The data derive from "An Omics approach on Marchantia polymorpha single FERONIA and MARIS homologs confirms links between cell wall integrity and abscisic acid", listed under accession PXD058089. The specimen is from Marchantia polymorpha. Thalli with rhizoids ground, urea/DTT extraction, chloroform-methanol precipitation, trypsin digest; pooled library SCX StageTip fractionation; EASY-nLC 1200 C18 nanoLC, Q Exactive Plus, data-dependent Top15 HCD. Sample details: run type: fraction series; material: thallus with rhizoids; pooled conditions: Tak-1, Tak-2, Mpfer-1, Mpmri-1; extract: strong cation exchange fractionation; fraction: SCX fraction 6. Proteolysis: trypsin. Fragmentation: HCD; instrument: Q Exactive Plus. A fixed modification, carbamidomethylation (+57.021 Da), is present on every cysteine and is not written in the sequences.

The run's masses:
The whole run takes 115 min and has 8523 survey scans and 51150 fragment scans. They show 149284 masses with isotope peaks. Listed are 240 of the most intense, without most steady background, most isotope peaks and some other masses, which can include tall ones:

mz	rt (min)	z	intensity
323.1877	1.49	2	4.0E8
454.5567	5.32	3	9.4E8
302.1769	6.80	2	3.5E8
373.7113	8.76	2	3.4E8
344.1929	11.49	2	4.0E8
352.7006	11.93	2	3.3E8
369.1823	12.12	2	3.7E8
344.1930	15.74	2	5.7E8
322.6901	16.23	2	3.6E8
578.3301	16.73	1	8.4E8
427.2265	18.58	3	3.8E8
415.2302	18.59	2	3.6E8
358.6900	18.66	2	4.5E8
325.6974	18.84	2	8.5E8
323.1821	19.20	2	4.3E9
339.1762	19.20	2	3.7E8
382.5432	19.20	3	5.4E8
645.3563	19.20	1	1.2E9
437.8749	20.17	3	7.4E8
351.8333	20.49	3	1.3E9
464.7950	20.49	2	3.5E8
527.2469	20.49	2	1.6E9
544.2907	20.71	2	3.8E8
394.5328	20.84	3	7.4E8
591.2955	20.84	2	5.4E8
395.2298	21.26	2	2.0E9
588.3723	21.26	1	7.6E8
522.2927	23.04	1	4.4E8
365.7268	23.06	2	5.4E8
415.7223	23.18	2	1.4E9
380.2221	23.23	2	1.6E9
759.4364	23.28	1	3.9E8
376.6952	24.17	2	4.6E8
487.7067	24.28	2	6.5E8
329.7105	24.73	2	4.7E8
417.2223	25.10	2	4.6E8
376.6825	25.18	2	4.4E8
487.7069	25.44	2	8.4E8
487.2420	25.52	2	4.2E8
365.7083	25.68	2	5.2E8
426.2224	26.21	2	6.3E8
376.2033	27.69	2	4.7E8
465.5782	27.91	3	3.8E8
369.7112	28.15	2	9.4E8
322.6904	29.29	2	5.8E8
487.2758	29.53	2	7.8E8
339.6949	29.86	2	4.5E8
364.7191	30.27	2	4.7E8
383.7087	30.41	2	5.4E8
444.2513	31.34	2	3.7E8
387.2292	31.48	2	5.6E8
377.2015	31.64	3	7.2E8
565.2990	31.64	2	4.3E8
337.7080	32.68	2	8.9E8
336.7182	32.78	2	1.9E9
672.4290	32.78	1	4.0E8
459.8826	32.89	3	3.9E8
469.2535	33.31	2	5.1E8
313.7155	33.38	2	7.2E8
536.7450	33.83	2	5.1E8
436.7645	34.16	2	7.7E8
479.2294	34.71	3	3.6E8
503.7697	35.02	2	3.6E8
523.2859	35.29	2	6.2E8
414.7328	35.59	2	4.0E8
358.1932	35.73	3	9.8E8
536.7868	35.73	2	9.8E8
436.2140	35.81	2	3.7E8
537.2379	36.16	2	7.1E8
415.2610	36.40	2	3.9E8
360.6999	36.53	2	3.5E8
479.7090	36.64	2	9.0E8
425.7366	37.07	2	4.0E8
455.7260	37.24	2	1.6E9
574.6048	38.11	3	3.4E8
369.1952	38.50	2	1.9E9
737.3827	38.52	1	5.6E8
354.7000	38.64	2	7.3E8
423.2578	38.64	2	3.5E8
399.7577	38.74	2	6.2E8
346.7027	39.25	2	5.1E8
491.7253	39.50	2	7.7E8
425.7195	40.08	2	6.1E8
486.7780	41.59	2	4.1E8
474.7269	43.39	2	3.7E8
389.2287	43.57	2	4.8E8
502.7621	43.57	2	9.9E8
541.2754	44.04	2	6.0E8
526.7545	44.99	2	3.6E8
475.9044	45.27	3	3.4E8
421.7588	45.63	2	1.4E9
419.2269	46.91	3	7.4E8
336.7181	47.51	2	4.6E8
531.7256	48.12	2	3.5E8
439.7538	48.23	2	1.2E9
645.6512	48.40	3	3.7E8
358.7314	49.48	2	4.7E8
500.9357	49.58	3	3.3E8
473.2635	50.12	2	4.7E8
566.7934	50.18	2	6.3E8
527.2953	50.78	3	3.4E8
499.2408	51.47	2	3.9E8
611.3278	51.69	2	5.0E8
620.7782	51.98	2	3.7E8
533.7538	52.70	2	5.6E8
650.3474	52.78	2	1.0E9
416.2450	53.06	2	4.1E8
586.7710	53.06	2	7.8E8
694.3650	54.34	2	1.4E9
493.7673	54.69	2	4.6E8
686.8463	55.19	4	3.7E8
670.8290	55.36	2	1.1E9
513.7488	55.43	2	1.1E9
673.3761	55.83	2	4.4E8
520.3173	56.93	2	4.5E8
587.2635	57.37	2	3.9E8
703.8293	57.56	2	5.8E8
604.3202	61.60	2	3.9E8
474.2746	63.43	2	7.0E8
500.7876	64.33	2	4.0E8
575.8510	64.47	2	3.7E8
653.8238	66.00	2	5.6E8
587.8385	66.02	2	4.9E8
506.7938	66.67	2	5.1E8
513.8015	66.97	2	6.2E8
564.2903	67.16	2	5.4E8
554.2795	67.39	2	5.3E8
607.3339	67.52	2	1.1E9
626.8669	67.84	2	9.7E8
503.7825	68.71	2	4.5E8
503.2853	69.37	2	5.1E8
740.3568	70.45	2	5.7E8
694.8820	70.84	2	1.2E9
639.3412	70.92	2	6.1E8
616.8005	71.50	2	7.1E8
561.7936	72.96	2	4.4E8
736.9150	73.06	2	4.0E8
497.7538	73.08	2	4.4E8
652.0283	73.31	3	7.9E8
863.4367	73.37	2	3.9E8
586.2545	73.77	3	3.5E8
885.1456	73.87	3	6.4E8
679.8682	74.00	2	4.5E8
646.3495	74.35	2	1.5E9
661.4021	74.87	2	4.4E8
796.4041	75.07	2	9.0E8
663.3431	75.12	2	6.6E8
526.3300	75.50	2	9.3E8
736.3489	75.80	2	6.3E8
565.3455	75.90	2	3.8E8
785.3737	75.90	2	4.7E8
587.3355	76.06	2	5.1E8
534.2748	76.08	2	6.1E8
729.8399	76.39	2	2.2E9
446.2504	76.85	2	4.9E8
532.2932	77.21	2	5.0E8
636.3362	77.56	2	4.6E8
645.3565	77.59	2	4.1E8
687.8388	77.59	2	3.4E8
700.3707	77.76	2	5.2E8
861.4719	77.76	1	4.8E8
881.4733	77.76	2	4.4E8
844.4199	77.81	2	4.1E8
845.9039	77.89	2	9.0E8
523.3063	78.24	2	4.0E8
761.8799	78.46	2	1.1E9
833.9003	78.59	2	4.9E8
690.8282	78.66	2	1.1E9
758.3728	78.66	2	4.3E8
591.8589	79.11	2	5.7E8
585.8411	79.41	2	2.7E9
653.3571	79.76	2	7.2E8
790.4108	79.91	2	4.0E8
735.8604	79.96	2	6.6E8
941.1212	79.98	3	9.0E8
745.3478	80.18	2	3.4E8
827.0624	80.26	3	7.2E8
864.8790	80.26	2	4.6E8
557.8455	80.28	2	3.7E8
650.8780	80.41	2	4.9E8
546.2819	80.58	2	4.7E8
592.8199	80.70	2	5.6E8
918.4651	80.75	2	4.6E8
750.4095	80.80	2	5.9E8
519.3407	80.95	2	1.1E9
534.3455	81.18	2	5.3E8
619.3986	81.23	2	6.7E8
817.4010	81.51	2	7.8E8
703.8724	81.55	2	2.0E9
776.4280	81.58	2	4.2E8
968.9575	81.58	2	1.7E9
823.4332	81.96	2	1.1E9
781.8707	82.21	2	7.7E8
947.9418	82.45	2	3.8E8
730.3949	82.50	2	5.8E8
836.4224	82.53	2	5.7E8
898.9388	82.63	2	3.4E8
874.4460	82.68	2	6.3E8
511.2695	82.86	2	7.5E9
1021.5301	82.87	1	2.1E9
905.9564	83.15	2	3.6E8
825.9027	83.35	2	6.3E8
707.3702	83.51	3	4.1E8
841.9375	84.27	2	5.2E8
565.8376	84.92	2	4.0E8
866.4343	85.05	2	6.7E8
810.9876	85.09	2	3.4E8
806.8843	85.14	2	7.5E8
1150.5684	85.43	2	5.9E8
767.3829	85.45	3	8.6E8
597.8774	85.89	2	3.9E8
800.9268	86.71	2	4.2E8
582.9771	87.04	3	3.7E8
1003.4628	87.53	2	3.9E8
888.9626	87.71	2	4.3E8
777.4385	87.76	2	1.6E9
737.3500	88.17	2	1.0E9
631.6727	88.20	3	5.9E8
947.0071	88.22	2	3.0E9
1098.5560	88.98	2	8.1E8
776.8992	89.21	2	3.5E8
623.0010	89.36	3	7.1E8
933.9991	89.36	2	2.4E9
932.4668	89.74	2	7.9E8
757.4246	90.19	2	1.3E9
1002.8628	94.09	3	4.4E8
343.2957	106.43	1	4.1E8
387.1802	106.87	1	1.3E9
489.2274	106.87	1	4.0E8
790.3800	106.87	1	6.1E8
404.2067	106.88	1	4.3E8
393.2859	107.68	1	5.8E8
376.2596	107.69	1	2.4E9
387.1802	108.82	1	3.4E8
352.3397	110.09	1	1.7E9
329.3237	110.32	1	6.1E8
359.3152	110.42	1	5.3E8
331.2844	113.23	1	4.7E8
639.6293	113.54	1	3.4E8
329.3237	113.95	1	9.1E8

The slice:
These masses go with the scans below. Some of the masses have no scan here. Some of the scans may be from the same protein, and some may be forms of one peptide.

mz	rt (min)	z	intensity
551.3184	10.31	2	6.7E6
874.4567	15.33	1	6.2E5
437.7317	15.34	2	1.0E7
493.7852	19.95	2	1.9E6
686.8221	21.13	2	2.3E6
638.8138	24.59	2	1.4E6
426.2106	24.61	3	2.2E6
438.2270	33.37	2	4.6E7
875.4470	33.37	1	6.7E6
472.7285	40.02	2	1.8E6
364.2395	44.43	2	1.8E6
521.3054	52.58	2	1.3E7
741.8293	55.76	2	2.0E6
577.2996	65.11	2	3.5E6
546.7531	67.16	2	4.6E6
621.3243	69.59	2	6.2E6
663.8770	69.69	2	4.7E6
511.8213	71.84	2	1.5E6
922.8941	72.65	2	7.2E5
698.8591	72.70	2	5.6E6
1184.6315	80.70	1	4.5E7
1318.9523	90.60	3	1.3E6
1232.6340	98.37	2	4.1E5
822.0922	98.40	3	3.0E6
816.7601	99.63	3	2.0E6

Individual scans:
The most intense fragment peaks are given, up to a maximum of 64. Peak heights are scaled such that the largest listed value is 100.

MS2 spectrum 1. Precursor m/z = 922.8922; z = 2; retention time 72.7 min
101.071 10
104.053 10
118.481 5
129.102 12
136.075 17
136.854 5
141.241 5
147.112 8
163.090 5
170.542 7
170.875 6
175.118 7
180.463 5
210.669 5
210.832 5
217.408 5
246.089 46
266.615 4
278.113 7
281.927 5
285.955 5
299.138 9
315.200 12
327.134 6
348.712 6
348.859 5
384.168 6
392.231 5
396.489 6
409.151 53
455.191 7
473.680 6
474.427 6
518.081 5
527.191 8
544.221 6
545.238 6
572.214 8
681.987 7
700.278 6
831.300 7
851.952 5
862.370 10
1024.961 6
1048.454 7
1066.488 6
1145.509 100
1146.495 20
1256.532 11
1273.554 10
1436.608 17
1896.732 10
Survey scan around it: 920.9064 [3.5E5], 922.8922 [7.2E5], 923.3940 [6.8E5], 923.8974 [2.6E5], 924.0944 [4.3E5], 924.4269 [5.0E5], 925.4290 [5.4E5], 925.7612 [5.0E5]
Ion assignments: Imm-Q (101.071), Imm-M (104.053), y1-H2O (129.102), Imm-Y (136.075), y1 (147.112), b2 (246.089), NY internal (278.113), YY-CO internal (299.138), y3 (315.200), YY internal (327.134), b3 (409.151), YYQ internal (455.191), a4 (544.221), b4 (572.214), b5 (700.278), y8 (862.370), y9 (1048.454), y10 (1145.509), y11-NH3 (1256.532), y11 (1273.554), y12 (1436.608)
Best candidate: MNYYQPWSSEDEPAK
Reliability: 99%

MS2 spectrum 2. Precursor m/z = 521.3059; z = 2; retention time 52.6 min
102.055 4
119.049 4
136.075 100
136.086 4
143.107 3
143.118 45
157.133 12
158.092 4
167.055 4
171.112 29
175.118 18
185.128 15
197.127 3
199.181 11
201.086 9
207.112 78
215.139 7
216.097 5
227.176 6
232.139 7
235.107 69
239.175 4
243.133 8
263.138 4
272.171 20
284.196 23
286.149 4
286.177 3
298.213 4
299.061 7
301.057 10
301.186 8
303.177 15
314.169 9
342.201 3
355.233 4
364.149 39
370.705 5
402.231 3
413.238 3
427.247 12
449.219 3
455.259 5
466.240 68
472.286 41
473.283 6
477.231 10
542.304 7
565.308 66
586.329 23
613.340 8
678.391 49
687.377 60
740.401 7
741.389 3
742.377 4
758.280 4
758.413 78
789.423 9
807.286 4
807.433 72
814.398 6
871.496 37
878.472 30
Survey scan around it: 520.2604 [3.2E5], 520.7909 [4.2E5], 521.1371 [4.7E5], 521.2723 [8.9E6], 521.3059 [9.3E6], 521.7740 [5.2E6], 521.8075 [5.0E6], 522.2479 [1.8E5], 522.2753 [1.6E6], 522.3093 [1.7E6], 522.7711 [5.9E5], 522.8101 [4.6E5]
Ion assignments: a2 (143.118), y1-NH3 (158.092), b2 (171.112), y1 (175.118), b3 (284.196), IAT internal (286.177), IIA internal (298.213), b4 (355.233), y7-H2O 2+ (370.705), y8-H2O 2+ (427.247), y4-NH3 (455.259), y4 (472.286), y5 (586.329), y6 (687.377), y7-H2O (740.401), y7-NH3 (741.389), y7 (758.413), y8 (871.496)
Best candidate: GIIATNPSLR
Reliability: 99%
Probably co-isolated: YAELVYAGR/2 at m/z 521.27, with y2 (232.139), b2 (235.107), y3 (303.177), b3 (364.149), y4 (466.240), b4 (477.231), y5 (565.308), y6 (678.391), y7 (807.433), y8 (878.472)

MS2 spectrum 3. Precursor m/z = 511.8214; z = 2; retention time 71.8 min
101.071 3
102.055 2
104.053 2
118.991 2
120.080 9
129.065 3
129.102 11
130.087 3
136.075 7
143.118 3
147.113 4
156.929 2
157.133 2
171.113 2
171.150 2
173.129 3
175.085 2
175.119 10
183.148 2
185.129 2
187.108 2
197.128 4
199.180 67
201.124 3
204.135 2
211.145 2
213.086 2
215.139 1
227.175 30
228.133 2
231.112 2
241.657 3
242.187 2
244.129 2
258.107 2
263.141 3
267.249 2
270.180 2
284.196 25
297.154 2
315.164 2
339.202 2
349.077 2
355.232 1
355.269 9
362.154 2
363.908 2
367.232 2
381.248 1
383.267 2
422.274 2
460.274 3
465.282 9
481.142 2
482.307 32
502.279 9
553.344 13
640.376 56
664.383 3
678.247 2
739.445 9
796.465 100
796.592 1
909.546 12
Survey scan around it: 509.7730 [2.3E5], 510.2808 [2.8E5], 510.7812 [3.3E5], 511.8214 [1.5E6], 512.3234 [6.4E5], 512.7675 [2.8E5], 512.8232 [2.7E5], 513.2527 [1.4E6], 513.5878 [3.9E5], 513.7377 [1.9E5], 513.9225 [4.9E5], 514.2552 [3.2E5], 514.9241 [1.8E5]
Ion assignments: LG-CO internal (143.118), LG internal (171.113), y1 (175.119), PI-CO internal (183.148), VS internal (187.108), a2 (199.180), PI internal (211.145), b2 (227.175), GVS internal (244.129), LGV internal (270.180), b3 (284.196), GVSA internal (315.164), a4 (355.269), b4 (383.267), y4-NH3 (465.282), y4 (482.307), y5 (553.344), y6 (640.376), y7 (739.445), y8 (796.465), y9 (909.546)
Best candidate: ILGVSAPPIR
Reliability: 99%

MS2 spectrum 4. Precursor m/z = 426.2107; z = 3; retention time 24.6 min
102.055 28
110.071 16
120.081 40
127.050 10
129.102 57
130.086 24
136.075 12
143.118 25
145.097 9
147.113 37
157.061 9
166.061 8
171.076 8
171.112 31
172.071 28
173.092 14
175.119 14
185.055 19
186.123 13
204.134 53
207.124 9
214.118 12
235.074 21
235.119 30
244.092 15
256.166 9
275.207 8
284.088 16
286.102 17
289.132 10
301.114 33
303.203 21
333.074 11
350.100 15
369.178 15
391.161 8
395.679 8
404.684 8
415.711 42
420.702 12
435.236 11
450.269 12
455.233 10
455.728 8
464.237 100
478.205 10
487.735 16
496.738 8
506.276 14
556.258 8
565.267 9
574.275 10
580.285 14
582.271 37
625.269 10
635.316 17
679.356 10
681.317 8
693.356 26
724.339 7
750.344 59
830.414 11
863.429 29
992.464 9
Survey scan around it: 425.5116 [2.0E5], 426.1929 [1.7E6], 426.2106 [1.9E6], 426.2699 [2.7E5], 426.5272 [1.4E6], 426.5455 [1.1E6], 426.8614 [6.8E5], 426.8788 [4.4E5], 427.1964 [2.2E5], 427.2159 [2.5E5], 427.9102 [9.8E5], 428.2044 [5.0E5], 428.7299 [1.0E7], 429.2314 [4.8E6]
Ion assignments: Imm-E (102.055), y1-H2O (129.102), y1-NH3 (130.086), a2 (143.118), y1 (147.113), b2 (171.112), y2 (275.207), GNE internal (301.114), y3 (435.236), y8-H2O 2+ (487.735), y8 2+ (496.738), y4 (506.276), y10 2+ (582.271), y5 (635.316), y6 (750.344), y7 (863.429), y8 (992.464)
Best candidate: IGNEIDEACKK
Reliability: 99%
Probably co-isolated: M[Oxidation]SDPHNEFVGK/3 at m/z 426.19, with y2 (204.134), b2 (235.074), y3 (303.203), b3 (350.100), y4 (450.269), y6 (693.356), y7 (830.414)

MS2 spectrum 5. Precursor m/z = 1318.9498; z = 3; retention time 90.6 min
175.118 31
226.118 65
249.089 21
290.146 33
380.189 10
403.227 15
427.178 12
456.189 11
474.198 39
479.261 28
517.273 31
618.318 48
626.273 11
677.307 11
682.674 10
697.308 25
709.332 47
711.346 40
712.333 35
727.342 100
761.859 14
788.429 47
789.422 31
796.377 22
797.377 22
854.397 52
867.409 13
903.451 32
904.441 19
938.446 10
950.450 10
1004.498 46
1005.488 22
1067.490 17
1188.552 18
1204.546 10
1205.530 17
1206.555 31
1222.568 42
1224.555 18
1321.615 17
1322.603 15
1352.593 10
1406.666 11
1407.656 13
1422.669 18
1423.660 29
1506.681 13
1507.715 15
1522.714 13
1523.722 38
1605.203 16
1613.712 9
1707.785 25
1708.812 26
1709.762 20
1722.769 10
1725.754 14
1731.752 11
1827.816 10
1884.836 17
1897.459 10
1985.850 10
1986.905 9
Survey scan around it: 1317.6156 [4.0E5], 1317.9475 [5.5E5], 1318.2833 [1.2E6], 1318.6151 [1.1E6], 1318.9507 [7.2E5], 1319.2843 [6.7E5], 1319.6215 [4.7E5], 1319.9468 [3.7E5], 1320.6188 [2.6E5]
Ion assignments: no ion series assigned
Best candidate: unassigned

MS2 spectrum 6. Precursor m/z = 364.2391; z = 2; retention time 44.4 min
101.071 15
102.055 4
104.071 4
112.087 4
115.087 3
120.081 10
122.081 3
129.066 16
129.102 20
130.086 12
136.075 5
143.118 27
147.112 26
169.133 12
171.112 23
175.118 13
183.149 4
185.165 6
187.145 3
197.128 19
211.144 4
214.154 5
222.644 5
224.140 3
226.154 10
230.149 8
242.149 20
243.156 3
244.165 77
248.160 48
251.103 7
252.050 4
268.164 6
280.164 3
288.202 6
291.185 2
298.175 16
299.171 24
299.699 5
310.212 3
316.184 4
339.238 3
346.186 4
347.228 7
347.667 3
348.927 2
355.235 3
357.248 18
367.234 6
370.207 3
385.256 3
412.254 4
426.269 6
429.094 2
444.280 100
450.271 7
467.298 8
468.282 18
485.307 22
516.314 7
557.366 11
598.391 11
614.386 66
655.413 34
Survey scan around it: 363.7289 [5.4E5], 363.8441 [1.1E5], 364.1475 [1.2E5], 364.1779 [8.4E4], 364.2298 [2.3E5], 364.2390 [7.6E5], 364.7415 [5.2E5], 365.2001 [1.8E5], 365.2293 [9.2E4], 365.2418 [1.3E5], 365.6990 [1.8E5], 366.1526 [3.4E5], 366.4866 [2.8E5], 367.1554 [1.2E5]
Ion assignments: y1-H2O (129.102), y1-NH3 (130.086), a2 (143.118), y1 (147.112), PV-CO internal (169.133), b2 (171.112), IP-CO internal (183.149), PV internal (197.128), IP internal (211.144), y4 2+ (222.644), y2-H2O (230.149), y2 (248.160), GIP internal (268.164), PVT-H2O internal (280.164), PVT internal (298.175), IPV internal (310.212), y3 (347.228), precursor-H2O 2+ (355.235), GIPV internal (367.234), y4-H2O (426.269), y4 (444.280), y5 (557.366), y6 (614.386)
Best candidate: IGIPVTK
Reliability: 99%
Probably co-isolated: AGIQLPK/2 at m/z 363.73, with b2 (129.066), b3 (242.149), y2 (244.165), y3 (357.248), b4 (370.207), y4 (485.307), y5 (598.391), y6 (655.413)

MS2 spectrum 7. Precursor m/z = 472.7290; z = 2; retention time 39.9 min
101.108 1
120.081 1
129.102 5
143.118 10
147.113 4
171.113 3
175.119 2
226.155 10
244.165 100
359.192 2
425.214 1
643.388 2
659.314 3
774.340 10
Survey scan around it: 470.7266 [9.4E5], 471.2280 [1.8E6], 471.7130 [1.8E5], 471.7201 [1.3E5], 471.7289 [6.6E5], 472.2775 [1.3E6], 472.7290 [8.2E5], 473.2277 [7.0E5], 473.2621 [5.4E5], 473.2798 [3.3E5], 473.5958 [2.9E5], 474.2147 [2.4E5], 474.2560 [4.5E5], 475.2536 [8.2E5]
Ion assignments: Imm-F (120.081), a2 (143.118), b2 (171.113), y1 (175.119), y3 (425.214), y5 (659.314), y6 (774.340)
Best candidate: AVDSFYSR
Reliability: 99%

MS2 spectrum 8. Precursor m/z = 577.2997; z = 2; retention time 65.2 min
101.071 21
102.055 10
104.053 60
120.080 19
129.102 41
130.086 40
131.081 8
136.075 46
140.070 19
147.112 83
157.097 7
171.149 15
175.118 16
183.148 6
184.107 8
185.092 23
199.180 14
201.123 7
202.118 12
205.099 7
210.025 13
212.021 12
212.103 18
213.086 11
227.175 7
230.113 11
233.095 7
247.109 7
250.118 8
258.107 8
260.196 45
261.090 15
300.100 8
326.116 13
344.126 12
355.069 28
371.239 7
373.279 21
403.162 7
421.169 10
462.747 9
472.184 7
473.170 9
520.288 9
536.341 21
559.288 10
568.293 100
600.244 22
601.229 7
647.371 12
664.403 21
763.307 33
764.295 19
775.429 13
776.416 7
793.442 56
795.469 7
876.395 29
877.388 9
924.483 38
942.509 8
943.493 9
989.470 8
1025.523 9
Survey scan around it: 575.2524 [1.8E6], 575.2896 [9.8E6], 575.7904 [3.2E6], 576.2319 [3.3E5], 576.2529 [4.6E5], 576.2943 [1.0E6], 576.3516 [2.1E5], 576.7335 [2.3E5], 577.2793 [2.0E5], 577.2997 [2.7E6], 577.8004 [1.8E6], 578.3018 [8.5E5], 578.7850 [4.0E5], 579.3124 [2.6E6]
Ion assignments: a1 (101.071), Imm-E (102.055), Imm-M (104.053), y1-H2O (129.102), y1-NH3 (130.086), Imm-Y (136.075), y1 (147.112), LI-CO internal (199.180), a2 (202.118), TM-CO internal (205.099), b2-H2O (212.103), b2-NH3 (213.086), LI internal (227.175), b2 (230.113), TM internal (233.095), EQ internal (258.107), y2 (260.196), ME internal (261.090), b3-NH3 (344.126), y3 (373.279), EQY-H2O internal (403.162), EQY internal (421.169), y7 2+ (462.747), b4-H2O (472.184), b4-NH3 (473.170), y4 (536.341), precursor-H2O 2+ (568.293), b5-H2O (600.244), b5-NH3 (601.229), y5-NH3 (647.371), y5 (664.403), b6-H2O (763.307), b6-NH3 (764.295), y6-H2O (775.429), y6-NH3 (776.416), y6 (793.442), b7-H2O (876.395), y7 (924.483), b8-H2O (989.470), y8 (1025.523)
Best candidate: QTMEQYLIK
Reliability: 99%

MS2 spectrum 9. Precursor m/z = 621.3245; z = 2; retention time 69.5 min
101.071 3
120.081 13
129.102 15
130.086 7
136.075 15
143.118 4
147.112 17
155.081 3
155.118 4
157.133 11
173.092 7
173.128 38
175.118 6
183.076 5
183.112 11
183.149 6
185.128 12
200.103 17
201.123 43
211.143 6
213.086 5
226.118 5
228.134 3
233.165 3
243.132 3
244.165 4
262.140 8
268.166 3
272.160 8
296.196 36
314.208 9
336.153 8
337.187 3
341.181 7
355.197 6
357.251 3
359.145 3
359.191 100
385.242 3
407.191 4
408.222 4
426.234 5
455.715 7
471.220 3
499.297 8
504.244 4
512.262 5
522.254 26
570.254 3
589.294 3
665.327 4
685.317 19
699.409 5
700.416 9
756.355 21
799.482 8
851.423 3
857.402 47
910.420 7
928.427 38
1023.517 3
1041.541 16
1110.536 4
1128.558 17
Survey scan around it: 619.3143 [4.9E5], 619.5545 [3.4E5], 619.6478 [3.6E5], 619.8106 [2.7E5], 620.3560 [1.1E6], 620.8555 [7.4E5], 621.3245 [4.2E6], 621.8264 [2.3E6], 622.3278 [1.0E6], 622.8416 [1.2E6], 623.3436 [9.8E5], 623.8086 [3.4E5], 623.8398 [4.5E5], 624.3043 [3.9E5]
Ion assignments: y1-H2O (129.102), y1-NH3 (130.086), Imm-Y (136.075), y1 (147.112), AT-H2O internal (155.081), LA-CO internal (157.133), AT internal (173.092), a2 (173.128), b2-H2O (183.112), LA internal (185.128), b2 (201.123), PD internal (213.086), y2 (262.140), SLA internal (272.160), b3-H2O (296.196), b3 (314.208), TAY internal (336.153), y3-H2O (341.181), a4 (357.251), y3 (359.191), b4 (385.242), ATAY internal (407.191), y8-H2O 2+ (455.715), y4-H2O (504.244), y9-H2O 2+ (512.262), y4 (522.254), y5 (685.317), y6 (756.355), y7 (857.402), y8-H2O (910.420), y9-H2O (1023.517), y10-H2O (1110.536), y10 (1128.558)
Best candidate: LSLATAYYPDK
Reliability: 99%

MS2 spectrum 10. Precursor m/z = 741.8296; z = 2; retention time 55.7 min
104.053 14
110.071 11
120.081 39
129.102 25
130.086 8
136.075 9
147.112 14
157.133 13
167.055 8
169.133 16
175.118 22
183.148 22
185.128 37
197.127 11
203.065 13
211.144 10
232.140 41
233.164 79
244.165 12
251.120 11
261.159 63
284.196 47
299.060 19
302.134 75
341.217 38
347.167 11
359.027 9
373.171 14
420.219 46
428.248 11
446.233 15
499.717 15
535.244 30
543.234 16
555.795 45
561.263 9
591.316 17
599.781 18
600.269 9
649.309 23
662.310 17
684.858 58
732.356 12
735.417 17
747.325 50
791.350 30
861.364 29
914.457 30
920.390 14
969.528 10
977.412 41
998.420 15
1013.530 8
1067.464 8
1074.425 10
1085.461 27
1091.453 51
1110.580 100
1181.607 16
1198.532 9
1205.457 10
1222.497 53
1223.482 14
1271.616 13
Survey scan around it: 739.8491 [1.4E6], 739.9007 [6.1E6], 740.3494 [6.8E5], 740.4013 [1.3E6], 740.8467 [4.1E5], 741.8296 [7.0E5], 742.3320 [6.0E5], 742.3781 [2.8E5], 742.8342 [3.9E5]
Ion assignments: Imm-M (104.053), Imm-F (120.081), y1 (175.118), y2 (232.140), a2 (233.164), b2 (261.159), y3 (347.167), y4 (446.233), y5 (561.263), y6 (662.310), y7 (791.350), y8 (920.390), y9 (977.412), y10-NH3 (1074.425), y10 (1091.453), y11-NH3 (1205.457), y11 (1222.497)
Best candidate: IFMNGEETDVDGR
Reliability: 99%

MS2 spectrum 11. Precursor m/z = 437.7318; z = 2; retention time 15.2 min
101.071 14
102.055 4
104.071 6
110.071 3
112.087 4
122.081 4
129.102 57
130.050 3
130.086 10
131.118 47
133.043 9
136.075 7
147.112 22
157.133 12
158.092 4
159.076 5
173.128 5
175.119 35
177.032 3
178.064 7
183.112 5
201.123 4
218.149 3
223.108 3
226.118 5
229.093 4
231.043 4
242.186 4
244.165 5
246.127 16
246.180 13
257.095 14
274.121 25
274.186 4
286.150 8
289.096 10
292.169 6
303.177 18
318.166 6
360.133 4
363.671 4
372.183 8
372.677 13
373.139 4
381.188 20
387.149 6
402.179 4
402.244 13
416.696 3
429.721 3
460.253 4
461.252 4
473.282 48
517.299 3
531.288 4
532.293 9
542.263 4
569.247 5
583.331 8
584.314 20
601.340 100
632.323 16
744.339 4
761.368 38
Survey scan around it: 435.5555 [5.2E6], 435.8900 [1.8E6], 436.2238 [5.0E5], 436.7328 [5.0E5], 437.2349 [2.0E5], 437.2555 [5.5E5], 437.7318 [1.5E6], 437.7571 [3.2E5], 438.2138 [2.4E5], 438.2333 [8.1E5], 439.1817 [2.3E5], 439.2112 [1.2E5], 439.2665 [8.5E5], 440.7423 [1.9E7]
Ion assignments: Imm-Q (101.071), Imm-R-NH3 (112.087), Imm-C(cam) (133.043), y1-NH3 (158.092), y1 (175.119), a2 (246.127), b2 (274.121), y2-NH3 (286.150), CQ internal (289.096), y2 (303.177), CQA internal (360.133), y6-NH3 2+ (372.677), y6 2+ (381.188), b3 (402.179), y3 (402.244), y4 (473.282), y5-NH3 (584.314), y5 (601.340), y6-NH3 (744.339), y6 (761.368)
Best candidate: LCQAVQR
Reliability: 99%

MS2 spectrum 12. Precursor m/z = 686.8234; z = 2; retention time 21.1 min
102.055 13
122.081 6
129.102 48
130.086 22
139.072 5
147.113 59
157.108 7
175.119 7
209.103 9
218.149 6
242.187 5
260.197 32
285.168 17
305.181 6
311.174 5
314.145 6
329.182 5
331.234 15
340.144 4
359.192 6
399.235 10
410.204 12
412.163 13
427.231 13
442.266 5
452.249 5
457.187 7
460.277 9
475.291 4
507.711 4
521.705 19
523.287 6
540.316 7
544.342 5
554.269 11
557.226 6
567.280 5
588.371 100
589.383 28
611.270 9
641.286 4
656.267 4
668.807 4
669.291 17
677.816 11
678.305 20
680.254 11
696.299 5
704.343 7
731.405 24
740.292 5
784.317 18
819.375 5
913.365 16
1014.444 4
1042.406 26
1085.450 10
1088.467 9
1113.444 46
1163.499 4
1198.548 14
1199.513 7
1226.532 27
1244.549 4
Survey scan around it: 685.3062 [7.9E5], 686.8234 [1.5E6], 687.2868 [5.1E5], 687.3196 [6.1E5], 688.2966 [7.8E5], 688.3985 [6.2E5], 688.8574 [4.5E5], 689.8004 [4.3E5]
Ion assignments: Imm-E (102.055), y1-H2O (129.102), y1-NH3 (130.086), y1 (147.113), y2-H2O (242.187), y2 (260.197), b2 (285.168), y3 (331.234), y4-H2O (442.266), b8 2+ (457.187), y4 (460.277), b9 2+ (521.705), b5 (554.269), b10 2+ (557.226), b6 (669.291), precursor-H2O 2+ (677.816), precursor-NH3 2+ (678.305), y6 (704.343), b7 (784.317), y7 (819.375), b8 (913.365), b9 (1042.406), a10 (1085.450), y10 (1088.467), b10 (1113.444), y11-NH3 (1199.513), b11 (1226.532)
Best candidate: RQPGDDDEEALK
Reliability: 99%

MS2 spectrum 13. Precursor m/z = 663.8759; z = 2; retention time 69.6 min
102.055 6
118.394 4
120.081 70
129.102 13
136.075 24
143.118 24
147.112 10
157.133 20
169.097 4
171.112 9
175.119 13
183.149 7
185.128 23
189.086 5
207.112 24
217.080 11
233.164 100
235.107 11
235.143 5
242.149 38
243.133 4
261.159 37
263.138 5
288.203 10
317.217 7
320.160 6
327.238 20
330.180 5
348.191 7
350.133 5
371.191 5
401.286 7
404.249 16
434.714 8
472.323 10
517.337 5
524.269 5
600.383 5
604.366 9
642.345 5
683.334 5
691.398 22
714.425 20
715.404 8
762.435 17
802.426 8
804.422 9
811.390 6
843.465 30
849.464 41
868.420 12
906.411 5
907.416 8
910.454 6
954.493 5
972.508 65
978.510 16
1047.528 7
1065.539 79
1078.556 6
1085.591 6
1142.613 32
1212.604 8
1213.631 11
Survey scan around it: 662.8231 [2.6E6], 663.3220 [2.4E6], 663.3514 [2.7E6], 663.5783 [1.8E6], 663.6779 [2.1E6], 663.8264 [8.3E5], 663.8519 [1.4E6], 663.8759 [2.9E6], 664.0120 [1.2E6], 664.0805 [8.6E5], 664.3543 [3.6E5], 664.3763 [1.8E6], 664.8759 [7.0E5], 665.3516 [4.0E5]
Ion assignments: Imm-E (102.055), a2 (157.133), y1 (175.119), b2 (185.128), b3 (242.149), y2 (288.203), AGIE internal (371.191), y3 (401.286), y4 (472.323), y5 (600.383), y6 (714.425), y7 (843.465), y8-H2O (954.493), y8 (972.508), y9 (1085.591), y10 (1142.613)
Best candidate: LAGIEENQALLR
Reliability: 99%
Probably co-isolated: LFSESASSISGLK/2 at m/z 663.35, with y1 (147.112), b2 (261.159), y3 (317.217), b3 (348.191), y4 (404.249), y5 (517.337), y6 (604.366), y7 (691.398), y8 (762.435), y9 (849.464), y10 (978.510), y11 (1065.539), y12 (1212.604)

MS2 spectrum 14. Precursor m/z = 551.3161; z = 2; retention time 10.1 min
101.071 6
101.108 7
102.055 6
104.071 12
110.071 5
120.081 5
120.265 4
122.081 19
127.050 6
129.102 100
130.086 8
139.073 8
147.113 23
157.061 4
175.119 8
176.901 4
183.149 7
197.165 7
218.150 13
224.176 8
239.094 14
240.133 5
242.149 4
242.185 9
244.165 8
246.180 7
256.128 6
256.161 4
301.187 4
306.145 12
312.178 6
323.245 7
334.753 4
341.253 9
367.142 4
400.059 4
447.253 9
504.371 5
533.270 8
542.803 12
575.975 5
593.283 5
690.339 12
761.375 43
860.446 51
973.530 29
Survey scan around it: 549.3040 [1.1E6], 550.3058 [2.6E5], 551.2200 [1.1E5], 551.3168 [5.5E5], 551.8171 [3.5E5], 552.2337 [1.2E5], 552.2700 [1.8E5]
Ion assignments: Imm-Q (101.071), a1 (101.108), Imm-E (102.055), y1-H2O (129.102), y1-NH3 (130.086), y1 (147.113), y2 (218.150), b2-H2O (224.176), b2 (242.185), b3-H2O (323.245), b3 (341.253), y4 (447.253), precursor-NH3 2+ (542.803), y6 (690.339), y7 (761.375), y8 (860.446), y9 (973.530)
Best candidate: KLVANETQAK
Reliability: 99%

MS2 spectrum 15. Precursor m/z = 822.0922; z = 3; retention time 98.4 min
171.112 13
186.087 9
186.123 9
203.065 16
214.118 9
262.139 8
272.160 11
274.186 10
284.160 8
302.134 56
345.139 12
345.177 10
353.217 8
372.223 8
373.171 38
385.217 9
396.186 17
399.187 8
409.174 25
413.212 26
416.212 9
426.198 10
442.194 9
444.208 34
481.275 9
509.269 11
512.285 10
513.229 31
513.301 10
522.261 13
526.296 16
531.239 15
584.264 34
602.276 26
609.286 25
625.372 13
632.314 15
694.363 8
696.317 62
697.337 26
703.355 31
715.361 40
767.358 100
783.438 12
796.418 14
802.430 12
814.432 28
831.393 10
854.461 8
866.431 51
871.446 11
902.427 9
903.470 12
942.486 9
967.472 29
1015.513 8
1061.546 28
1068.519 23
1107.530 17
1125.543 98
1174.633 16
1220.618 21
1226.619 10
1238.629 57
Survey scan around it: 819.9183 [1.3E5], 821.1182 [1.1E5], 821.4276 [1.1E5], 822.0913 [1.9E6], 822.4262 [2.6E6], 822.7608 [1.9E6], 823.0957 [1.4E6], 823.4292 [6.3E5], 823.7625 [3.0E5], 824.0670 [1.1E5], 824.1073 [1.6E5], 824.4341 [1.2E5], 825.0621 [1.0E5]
Ion assignments: VA internal (171.112), AN internal (186.087), NV-CO internal (186.123), b2 (203.065), NV internal (214.118), y2 (262.139), SAL internal (272.160), b3 (302.134), a4 (345.177), b4 (373.171), y3 (409.174), a5 (416.212), b5-H2O (426.198), b5 (444.208), b6-H2O (513.229), y4 (522.261), b6 (531.239), b7-H2O (584.264), b7 (602.276), y5 (609.286), y6 (696.317), y7-CH4SO (703.355), b8 (715.361), y7 (767.358), b9-H2O (796.418), y8-CH4SO (802.430), b9 (814.432), y8 (866.431), b10 (871.446), y9-CH4SO (903.470), b11 (942.486), y9 (967.472), y11-CH4SO (1061.546), y10 (1068.519), y11-H2O (1107.530), y11 (1125.543), y12-CH4SO (1174.633), y12-H2O (1220.618), y12 (1238.629)
Best candidate: SDVAASALVGAANVLGTTVASSLM[Oxidation]DK
Reliability: 99%

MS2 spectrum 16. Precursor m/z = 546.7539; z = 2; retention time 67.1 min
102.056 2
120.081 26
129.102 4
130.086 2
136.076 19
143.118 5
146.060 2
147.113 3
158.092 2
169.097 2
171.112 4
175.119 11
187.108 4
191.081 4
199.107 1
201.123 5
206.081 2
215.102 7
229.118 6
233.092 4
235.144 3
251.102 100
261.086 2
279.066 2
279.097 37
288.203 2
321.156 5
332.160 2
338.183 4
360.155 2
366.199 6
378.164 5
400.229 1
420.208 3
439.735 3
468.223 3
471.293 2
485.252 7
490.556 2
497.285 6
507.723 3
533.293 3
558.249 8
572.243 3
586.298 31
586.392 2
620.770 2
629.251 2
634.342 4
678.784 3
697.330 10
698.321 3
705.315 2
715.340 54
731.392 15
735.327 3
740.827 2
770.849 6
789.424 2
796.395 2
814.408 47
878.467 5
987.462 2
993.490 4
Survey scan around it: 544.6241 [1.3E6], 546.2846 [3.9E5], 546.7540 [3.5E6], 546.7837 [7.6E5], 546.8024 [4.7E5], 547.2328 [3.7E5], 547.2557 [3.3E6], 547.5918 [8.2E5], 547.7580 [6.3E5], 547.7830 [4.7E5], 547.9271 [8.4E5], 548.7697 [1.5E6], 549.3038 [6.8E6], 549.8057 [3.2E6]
Ion assignments: Imm-E (102.056), Imm-F (120.081), Imm-Y (136.076), y1-NH3 (158.092), y1 (175.119), VE-CO internal (201.123), VE internal (229.118), a2 (251.102), b2-H2O (261.086), b2 (279.097), y2-NH3 (321.156), y2 (338.183), b3-H2O (360.155), b3 (378.164), y3-NH3 (468.223), y3 (485.252), y4 (586.298), y5-H2O (697.330), y5 (715.340), y6-H2O (796.395), y6 (814.408)
Best candidate: DYVETFYR
Reliability: 99%

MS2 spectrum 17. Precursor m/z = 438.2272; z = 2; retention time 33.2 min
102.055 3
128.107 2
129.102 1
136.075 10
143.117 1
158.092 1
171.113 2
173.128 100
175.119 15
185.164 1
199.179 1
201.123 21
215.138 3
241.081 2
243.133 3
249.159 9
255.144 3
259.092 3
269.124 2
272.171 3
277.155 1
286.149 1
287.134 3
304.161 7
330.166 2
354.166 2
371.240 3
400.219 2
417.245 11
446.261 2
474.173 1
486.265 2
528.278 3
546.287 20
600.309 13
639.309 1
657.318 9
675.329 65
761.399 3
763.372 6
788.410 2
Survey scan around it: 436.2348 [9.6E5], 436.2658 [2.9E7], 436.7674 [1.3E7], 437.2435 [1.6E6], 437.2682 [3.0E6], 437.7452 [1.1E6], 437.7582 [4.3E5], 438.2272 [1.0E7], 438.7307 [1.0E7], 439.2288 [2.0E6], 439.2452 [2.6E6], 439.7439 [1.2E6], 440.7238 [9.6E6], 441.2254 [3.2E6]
Ion assignments: Imm-E (102.055), y1-NH3 (158.092), a2 (173.128), y1 (175.119), b2 (201.123), LE-CO internal (215.138), EE-H2O internal (241.081), LE internal (243.133), EE internal (259.092), y2-H2O (286.149), y2-NH3 (287.134), y2 (304.161), b3 (330.166), y3-NH3 (400.219), y3 (417.245), y4-H2O (528.278), y4 (546.287), y5-H2O (657.318), y5 (675.329), y6 (788.410)
Best candidate: SLEEIER
Reliability: 90%
Other contenders: SLEELER, probability 5%

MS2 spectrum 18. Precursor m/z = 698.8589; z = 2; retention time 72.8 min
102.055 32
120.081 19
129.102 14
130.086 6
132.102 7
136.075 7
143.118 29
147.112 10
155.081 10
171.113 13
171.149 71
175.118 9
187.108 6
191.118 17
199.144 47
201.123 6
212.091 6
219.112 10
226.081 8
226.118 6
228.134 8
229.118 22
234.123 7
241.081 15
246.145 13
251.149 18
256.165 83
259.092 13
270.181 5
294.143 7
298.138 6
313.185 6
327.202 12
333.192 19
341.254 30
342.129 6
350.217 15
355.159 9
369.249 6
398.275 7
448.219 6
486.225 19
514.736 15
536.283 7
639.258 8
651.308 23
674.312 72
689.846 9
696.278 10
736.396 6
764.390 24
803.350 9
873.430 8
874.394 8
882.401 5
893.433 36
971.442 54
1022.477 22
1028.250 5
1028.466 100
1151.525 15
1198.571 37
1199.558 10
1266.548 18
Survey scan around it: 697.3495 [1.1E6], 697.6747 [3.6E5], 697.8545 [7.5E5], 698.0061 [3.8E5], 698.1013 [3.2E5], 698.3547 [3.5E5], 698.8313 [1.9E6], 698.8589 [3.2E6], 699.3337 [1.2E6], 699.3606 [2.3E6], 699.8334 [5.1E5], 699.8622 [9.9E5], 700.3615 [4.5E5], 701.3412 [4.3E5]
Ion assignments: Imm-E (102.055), y1-H2O (129.102), y1-NH3 (130.086), GI-CO internal (143.118), y1 (147.112), GP internal (155.081), GI internal (171.113), a2 (171.149), b2 (199.144), GPA internal (226.118), GIG internal (228.134), b3 (256.165), VGI internal (270.181), PAE internal (298.138), VGIG internal (327.202), y2 (333.192), a4 (341.254), PED internal (342.129), GPAE internal (355.159), b4 (369.249), y3 (448.219), y8 2+ (486.225), y9 2+ (514.736), PAEPED internal (639.258), y5 (674.312), precursor-H2O 2+ (689.846), y6 (803.350), y7 (874.394), y8 (971.442), y9 (1028.466), y11 (1198.571)
Best candidate: VVGIGPAEPEDWK
Reliability: 99%

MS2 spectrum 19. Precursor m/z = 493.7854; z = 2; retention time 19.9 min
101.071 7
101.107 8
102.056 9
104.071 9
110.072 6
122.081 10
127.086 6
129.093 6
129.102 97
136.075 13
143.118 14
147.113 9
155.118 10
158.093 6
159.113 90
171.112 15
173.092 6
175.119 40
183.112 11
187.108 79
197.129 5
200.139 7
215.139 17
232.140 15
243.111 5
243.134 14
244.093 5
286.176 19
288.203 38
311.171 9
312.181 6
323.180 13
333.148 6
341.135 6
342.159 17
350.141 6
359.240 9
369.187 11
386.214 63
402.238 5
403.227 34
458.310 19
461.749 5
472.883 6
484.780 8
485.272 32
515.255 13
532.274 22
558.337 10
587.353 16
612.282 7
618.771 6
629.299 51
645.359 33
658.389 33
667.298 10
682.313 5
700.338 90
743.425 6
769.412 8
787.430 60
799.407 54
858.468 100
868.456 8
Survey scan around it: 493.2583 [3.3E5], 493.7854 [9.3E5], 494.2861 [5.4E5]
Ion assignments: a1 (101.107), Imm-E (102.056), y1-NH3 (158.093), y1 (175.119), b2-NH3 (183.112), b2 (200.139), y2 (288.203), b3-H2O (311.171), y3 (359.240), y4 (458.310), precursor-H2O 2+ (484.780), precursor-NH3 2+ (485.272), y5 (587.353), y6 (658.389), y7-H2O (769.412), y7 (787.430), y8 (858.468)
Best candidate: KAEAEVAIR
Reliability: 99%
Probably co-isolated: SVVANEPGGR/2 at m/z 493.26, with b2 (187.108), y2 (232.140), b3 (286.176), y4 (386.214), y5 (515.255), y6 (629.299), y7 (700.338), y8 (799.407)

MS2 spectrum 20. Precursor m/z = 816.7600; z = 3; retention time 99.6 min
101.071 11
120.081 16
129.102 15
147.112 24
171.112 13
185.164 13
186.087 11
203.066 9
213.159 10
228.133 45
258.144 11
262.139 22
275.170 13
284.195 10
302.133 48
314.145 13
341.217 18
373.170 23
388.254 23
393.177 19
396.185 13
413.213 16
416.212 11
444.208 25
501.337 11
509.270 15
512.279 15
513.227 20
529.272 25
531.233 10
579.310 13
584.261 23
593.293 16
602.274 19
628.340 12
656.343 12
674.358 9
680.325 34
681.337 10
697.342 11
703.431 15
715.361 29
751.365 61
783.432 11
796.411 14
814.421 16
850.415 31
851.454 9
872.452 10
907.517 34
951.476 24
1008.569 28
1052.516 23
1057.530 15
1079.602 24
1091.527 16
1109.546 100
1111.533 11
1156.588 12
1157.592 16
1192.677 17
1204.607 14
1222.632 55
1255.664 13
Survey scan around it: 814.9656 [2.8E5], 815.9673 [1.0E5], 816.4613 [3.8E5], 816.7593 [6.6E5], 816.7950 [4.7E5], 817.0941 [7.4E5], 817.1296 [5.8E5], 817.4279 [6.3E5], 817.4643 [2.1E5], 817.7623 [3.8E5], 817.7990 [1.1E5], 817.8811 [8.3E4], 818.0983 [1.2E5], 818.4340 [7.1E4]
Relative to scan 15, the neutral mass is about 16.00 Da lighter. The peaks in common include scan 15's b3, b4, b5, b6, b7, b8, b9 and y2. Shifted by that mass: that scan's y3 to 393.177, y5 to 593.293, y6 to 680.325, y7 to 751.365, y9 to 951.476.
Ion assignments: y1-H2O (129.102), y1 (147.112), VA internal (171.112), LV-CO internal (185.164), AN internal (186.087), b2 (203.066), LV internal (213.159), VAS internal (258.144), y2 (262.139), ALV internal (284.195), b3 (302.133), GAAN internal (314.145), b4 (373.170), y3 (393.177), a5 (416.212), b5 (444.208), b6-H2O (513.227), b6 (531.233), b7-H2O (584.261), y5 (593.293), b7 (602.274), y6 (680.325), b8-H2O (697.342), b8 (715.361), y7 (751.365), b9-H2O (796.411), b9 (814.421), y9 (951.476), y10 (1052.516), y11-H2O (1091.527), y11 (1109.546), y12-H2O (1204.607), y12 (1222.632)
Best candidate: SDVAASALVGAANVLGTTVASSLMDK
Reliability: 99%
Probably co-isolated: INIFNAAQQGVVIATGFTTIIQK/3 at m/z 816.46, with b2 (228.133), y2 (275.170), b3 (341.217), y3 (388.254), y4 (501.337), y6 (703.431), y8 (907.517), y9 (1008.569), y10 (1079.602)

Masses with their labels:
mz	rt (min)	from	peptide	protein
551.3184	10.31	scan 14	KLVANETQAK	3'(2'),5'-bisphosphate nucleotidase (A0A176VPY3)
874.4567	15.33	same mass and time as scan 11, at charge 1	LCQAVQR	3'(2'),5'-bisphosphate nucleotidase (A0A176VPY3)
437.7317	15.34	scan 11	LCQAVQR	3'(2'),5'-bisphosphate nucleotidase (A0A176VPY3)
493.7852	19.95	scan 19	KAEAEVAIR	Major facilitator superfamily (MFS) profile domain-containing protein (A0A176W2M8)
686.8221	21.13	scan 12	RQPGDDDEEALK	ABC transporter domain-containing protein (A0A176W2H0)
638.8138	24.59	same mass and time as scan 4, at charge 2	IGNEIDEACKK	Fe2OG dioxygenase domain-containing protein (A0A176W4H6)
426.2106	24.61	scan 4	IGNEIDEACKK	Fe2OG dioxygenase domain-containing protein (A0A176W4H6)
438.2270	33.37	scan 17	SLEEIER	Major facilitator superfamily (MFS) profile domain-containing protein (A0A176W2M8)
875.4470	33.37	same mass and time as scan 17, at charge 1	SLEEIER	Major facilitator superfamily (MFS) profile domain-containing protein (A0A176W2M8)
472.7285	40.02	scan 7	AVDSFYSR	DUF647 domain-containing protein (A0A176VFG0)
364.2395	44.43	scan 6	IGIPVTK	ABC transporter domain-containing protein (A0A176W2H0)
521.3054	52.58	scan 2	GIIATNPSLR	3'(2'),5'-bisphosphate nucleotidase (A0A176VPY3)
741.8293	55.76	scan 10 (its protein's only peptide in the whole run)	IFMNGEETDVDGR	Phytase-like domain-containing protein (A0A176WNN9) (rests on one peptide)
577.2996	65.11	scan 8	QTMEQYLIK	Fe2OG dioxygenase domain-containing protein (A0A176W4H6)
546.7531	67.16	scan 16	DYVETFYR	Fe2OG dioxygenase domain-containing protein (A0A176W4H6)
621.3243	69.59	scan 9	LSLATAYYPDK	Fe2OG dioxygenase domain-containing protein (A0A176W4H6)
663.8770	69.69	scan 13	LAGIEENQALLR	ABC transporter domain-containing protein (A0A176W2H0)
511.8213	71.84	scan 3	ILGVSAPPIR	3'(2'),5'-bisphosphate nucleotidase (A0A176VPY3)
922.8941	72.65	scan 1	MNYYQPWSSEDEPAK	Fe2OG dioxygenase domain-containing protein (A0A176W4H6)
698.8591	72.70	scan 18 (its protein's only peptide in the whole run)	VVGIGPAEPEDWK	FAD dependent oxidoreductase domain-containing protein (A0A176VU83) (rests on one peptide)
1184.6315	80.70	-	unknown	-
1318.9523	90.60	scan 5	unknown	-
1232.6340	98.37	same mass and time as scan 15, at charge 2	SDVAASALVGAANVLGTTVASSLM[Oxidation]DK	Major facilitator superfamily (MFS) profile domain-containing protein (A0A176W2M8)
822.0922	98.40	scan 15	SDVAASALVGAANVLGTTVASSLM[Oxidation]DK	Major facilitator superfamily (MFS) profile domain-containing protein (A0A176W2M8)
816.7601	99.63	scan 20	SDVAASALVGAANVLGTTVASSLMDK	Major facilitator superfamily (MFS) profile domain-containing protein (A0A176W2M8)

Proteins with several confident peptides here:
- Scans 1, 4, 8, 9 and 16: 5 peptides of Fe2OG dioxygenase domain-containing protein (AXG93_2407s1000, A0A176W4H6). These scans cover residues 45-55, 148-156, 196-210, 285-295 and 321-328 of its 345 residues.
- Scans 2, 3, 11 and 14: 4 peptides of 3'(2'),5'-bisphosphate nucleotidase (AXG93_4697s1090, A0A176VPY3). These scans cover residues 68-84, 294-303 and 371-380 of its 404 residues.
- Scans 6, 12 and 13: 3 peptides of ABC transporter domain-containing protein (AXG93_473s1180, A0A176W2H0). These scans cover residues 56-67, 101-112 and 183-189 of its 1517 residues.
- Scans 15, 17, 19 and 20: 3 peptides of Major facilitator superfamily (MFS) profile domain-containing protein (AXG93_215s1190, A0A176W2M8). These scans cover residues 299-307, 381-406 and 536-542 of its 548 residues.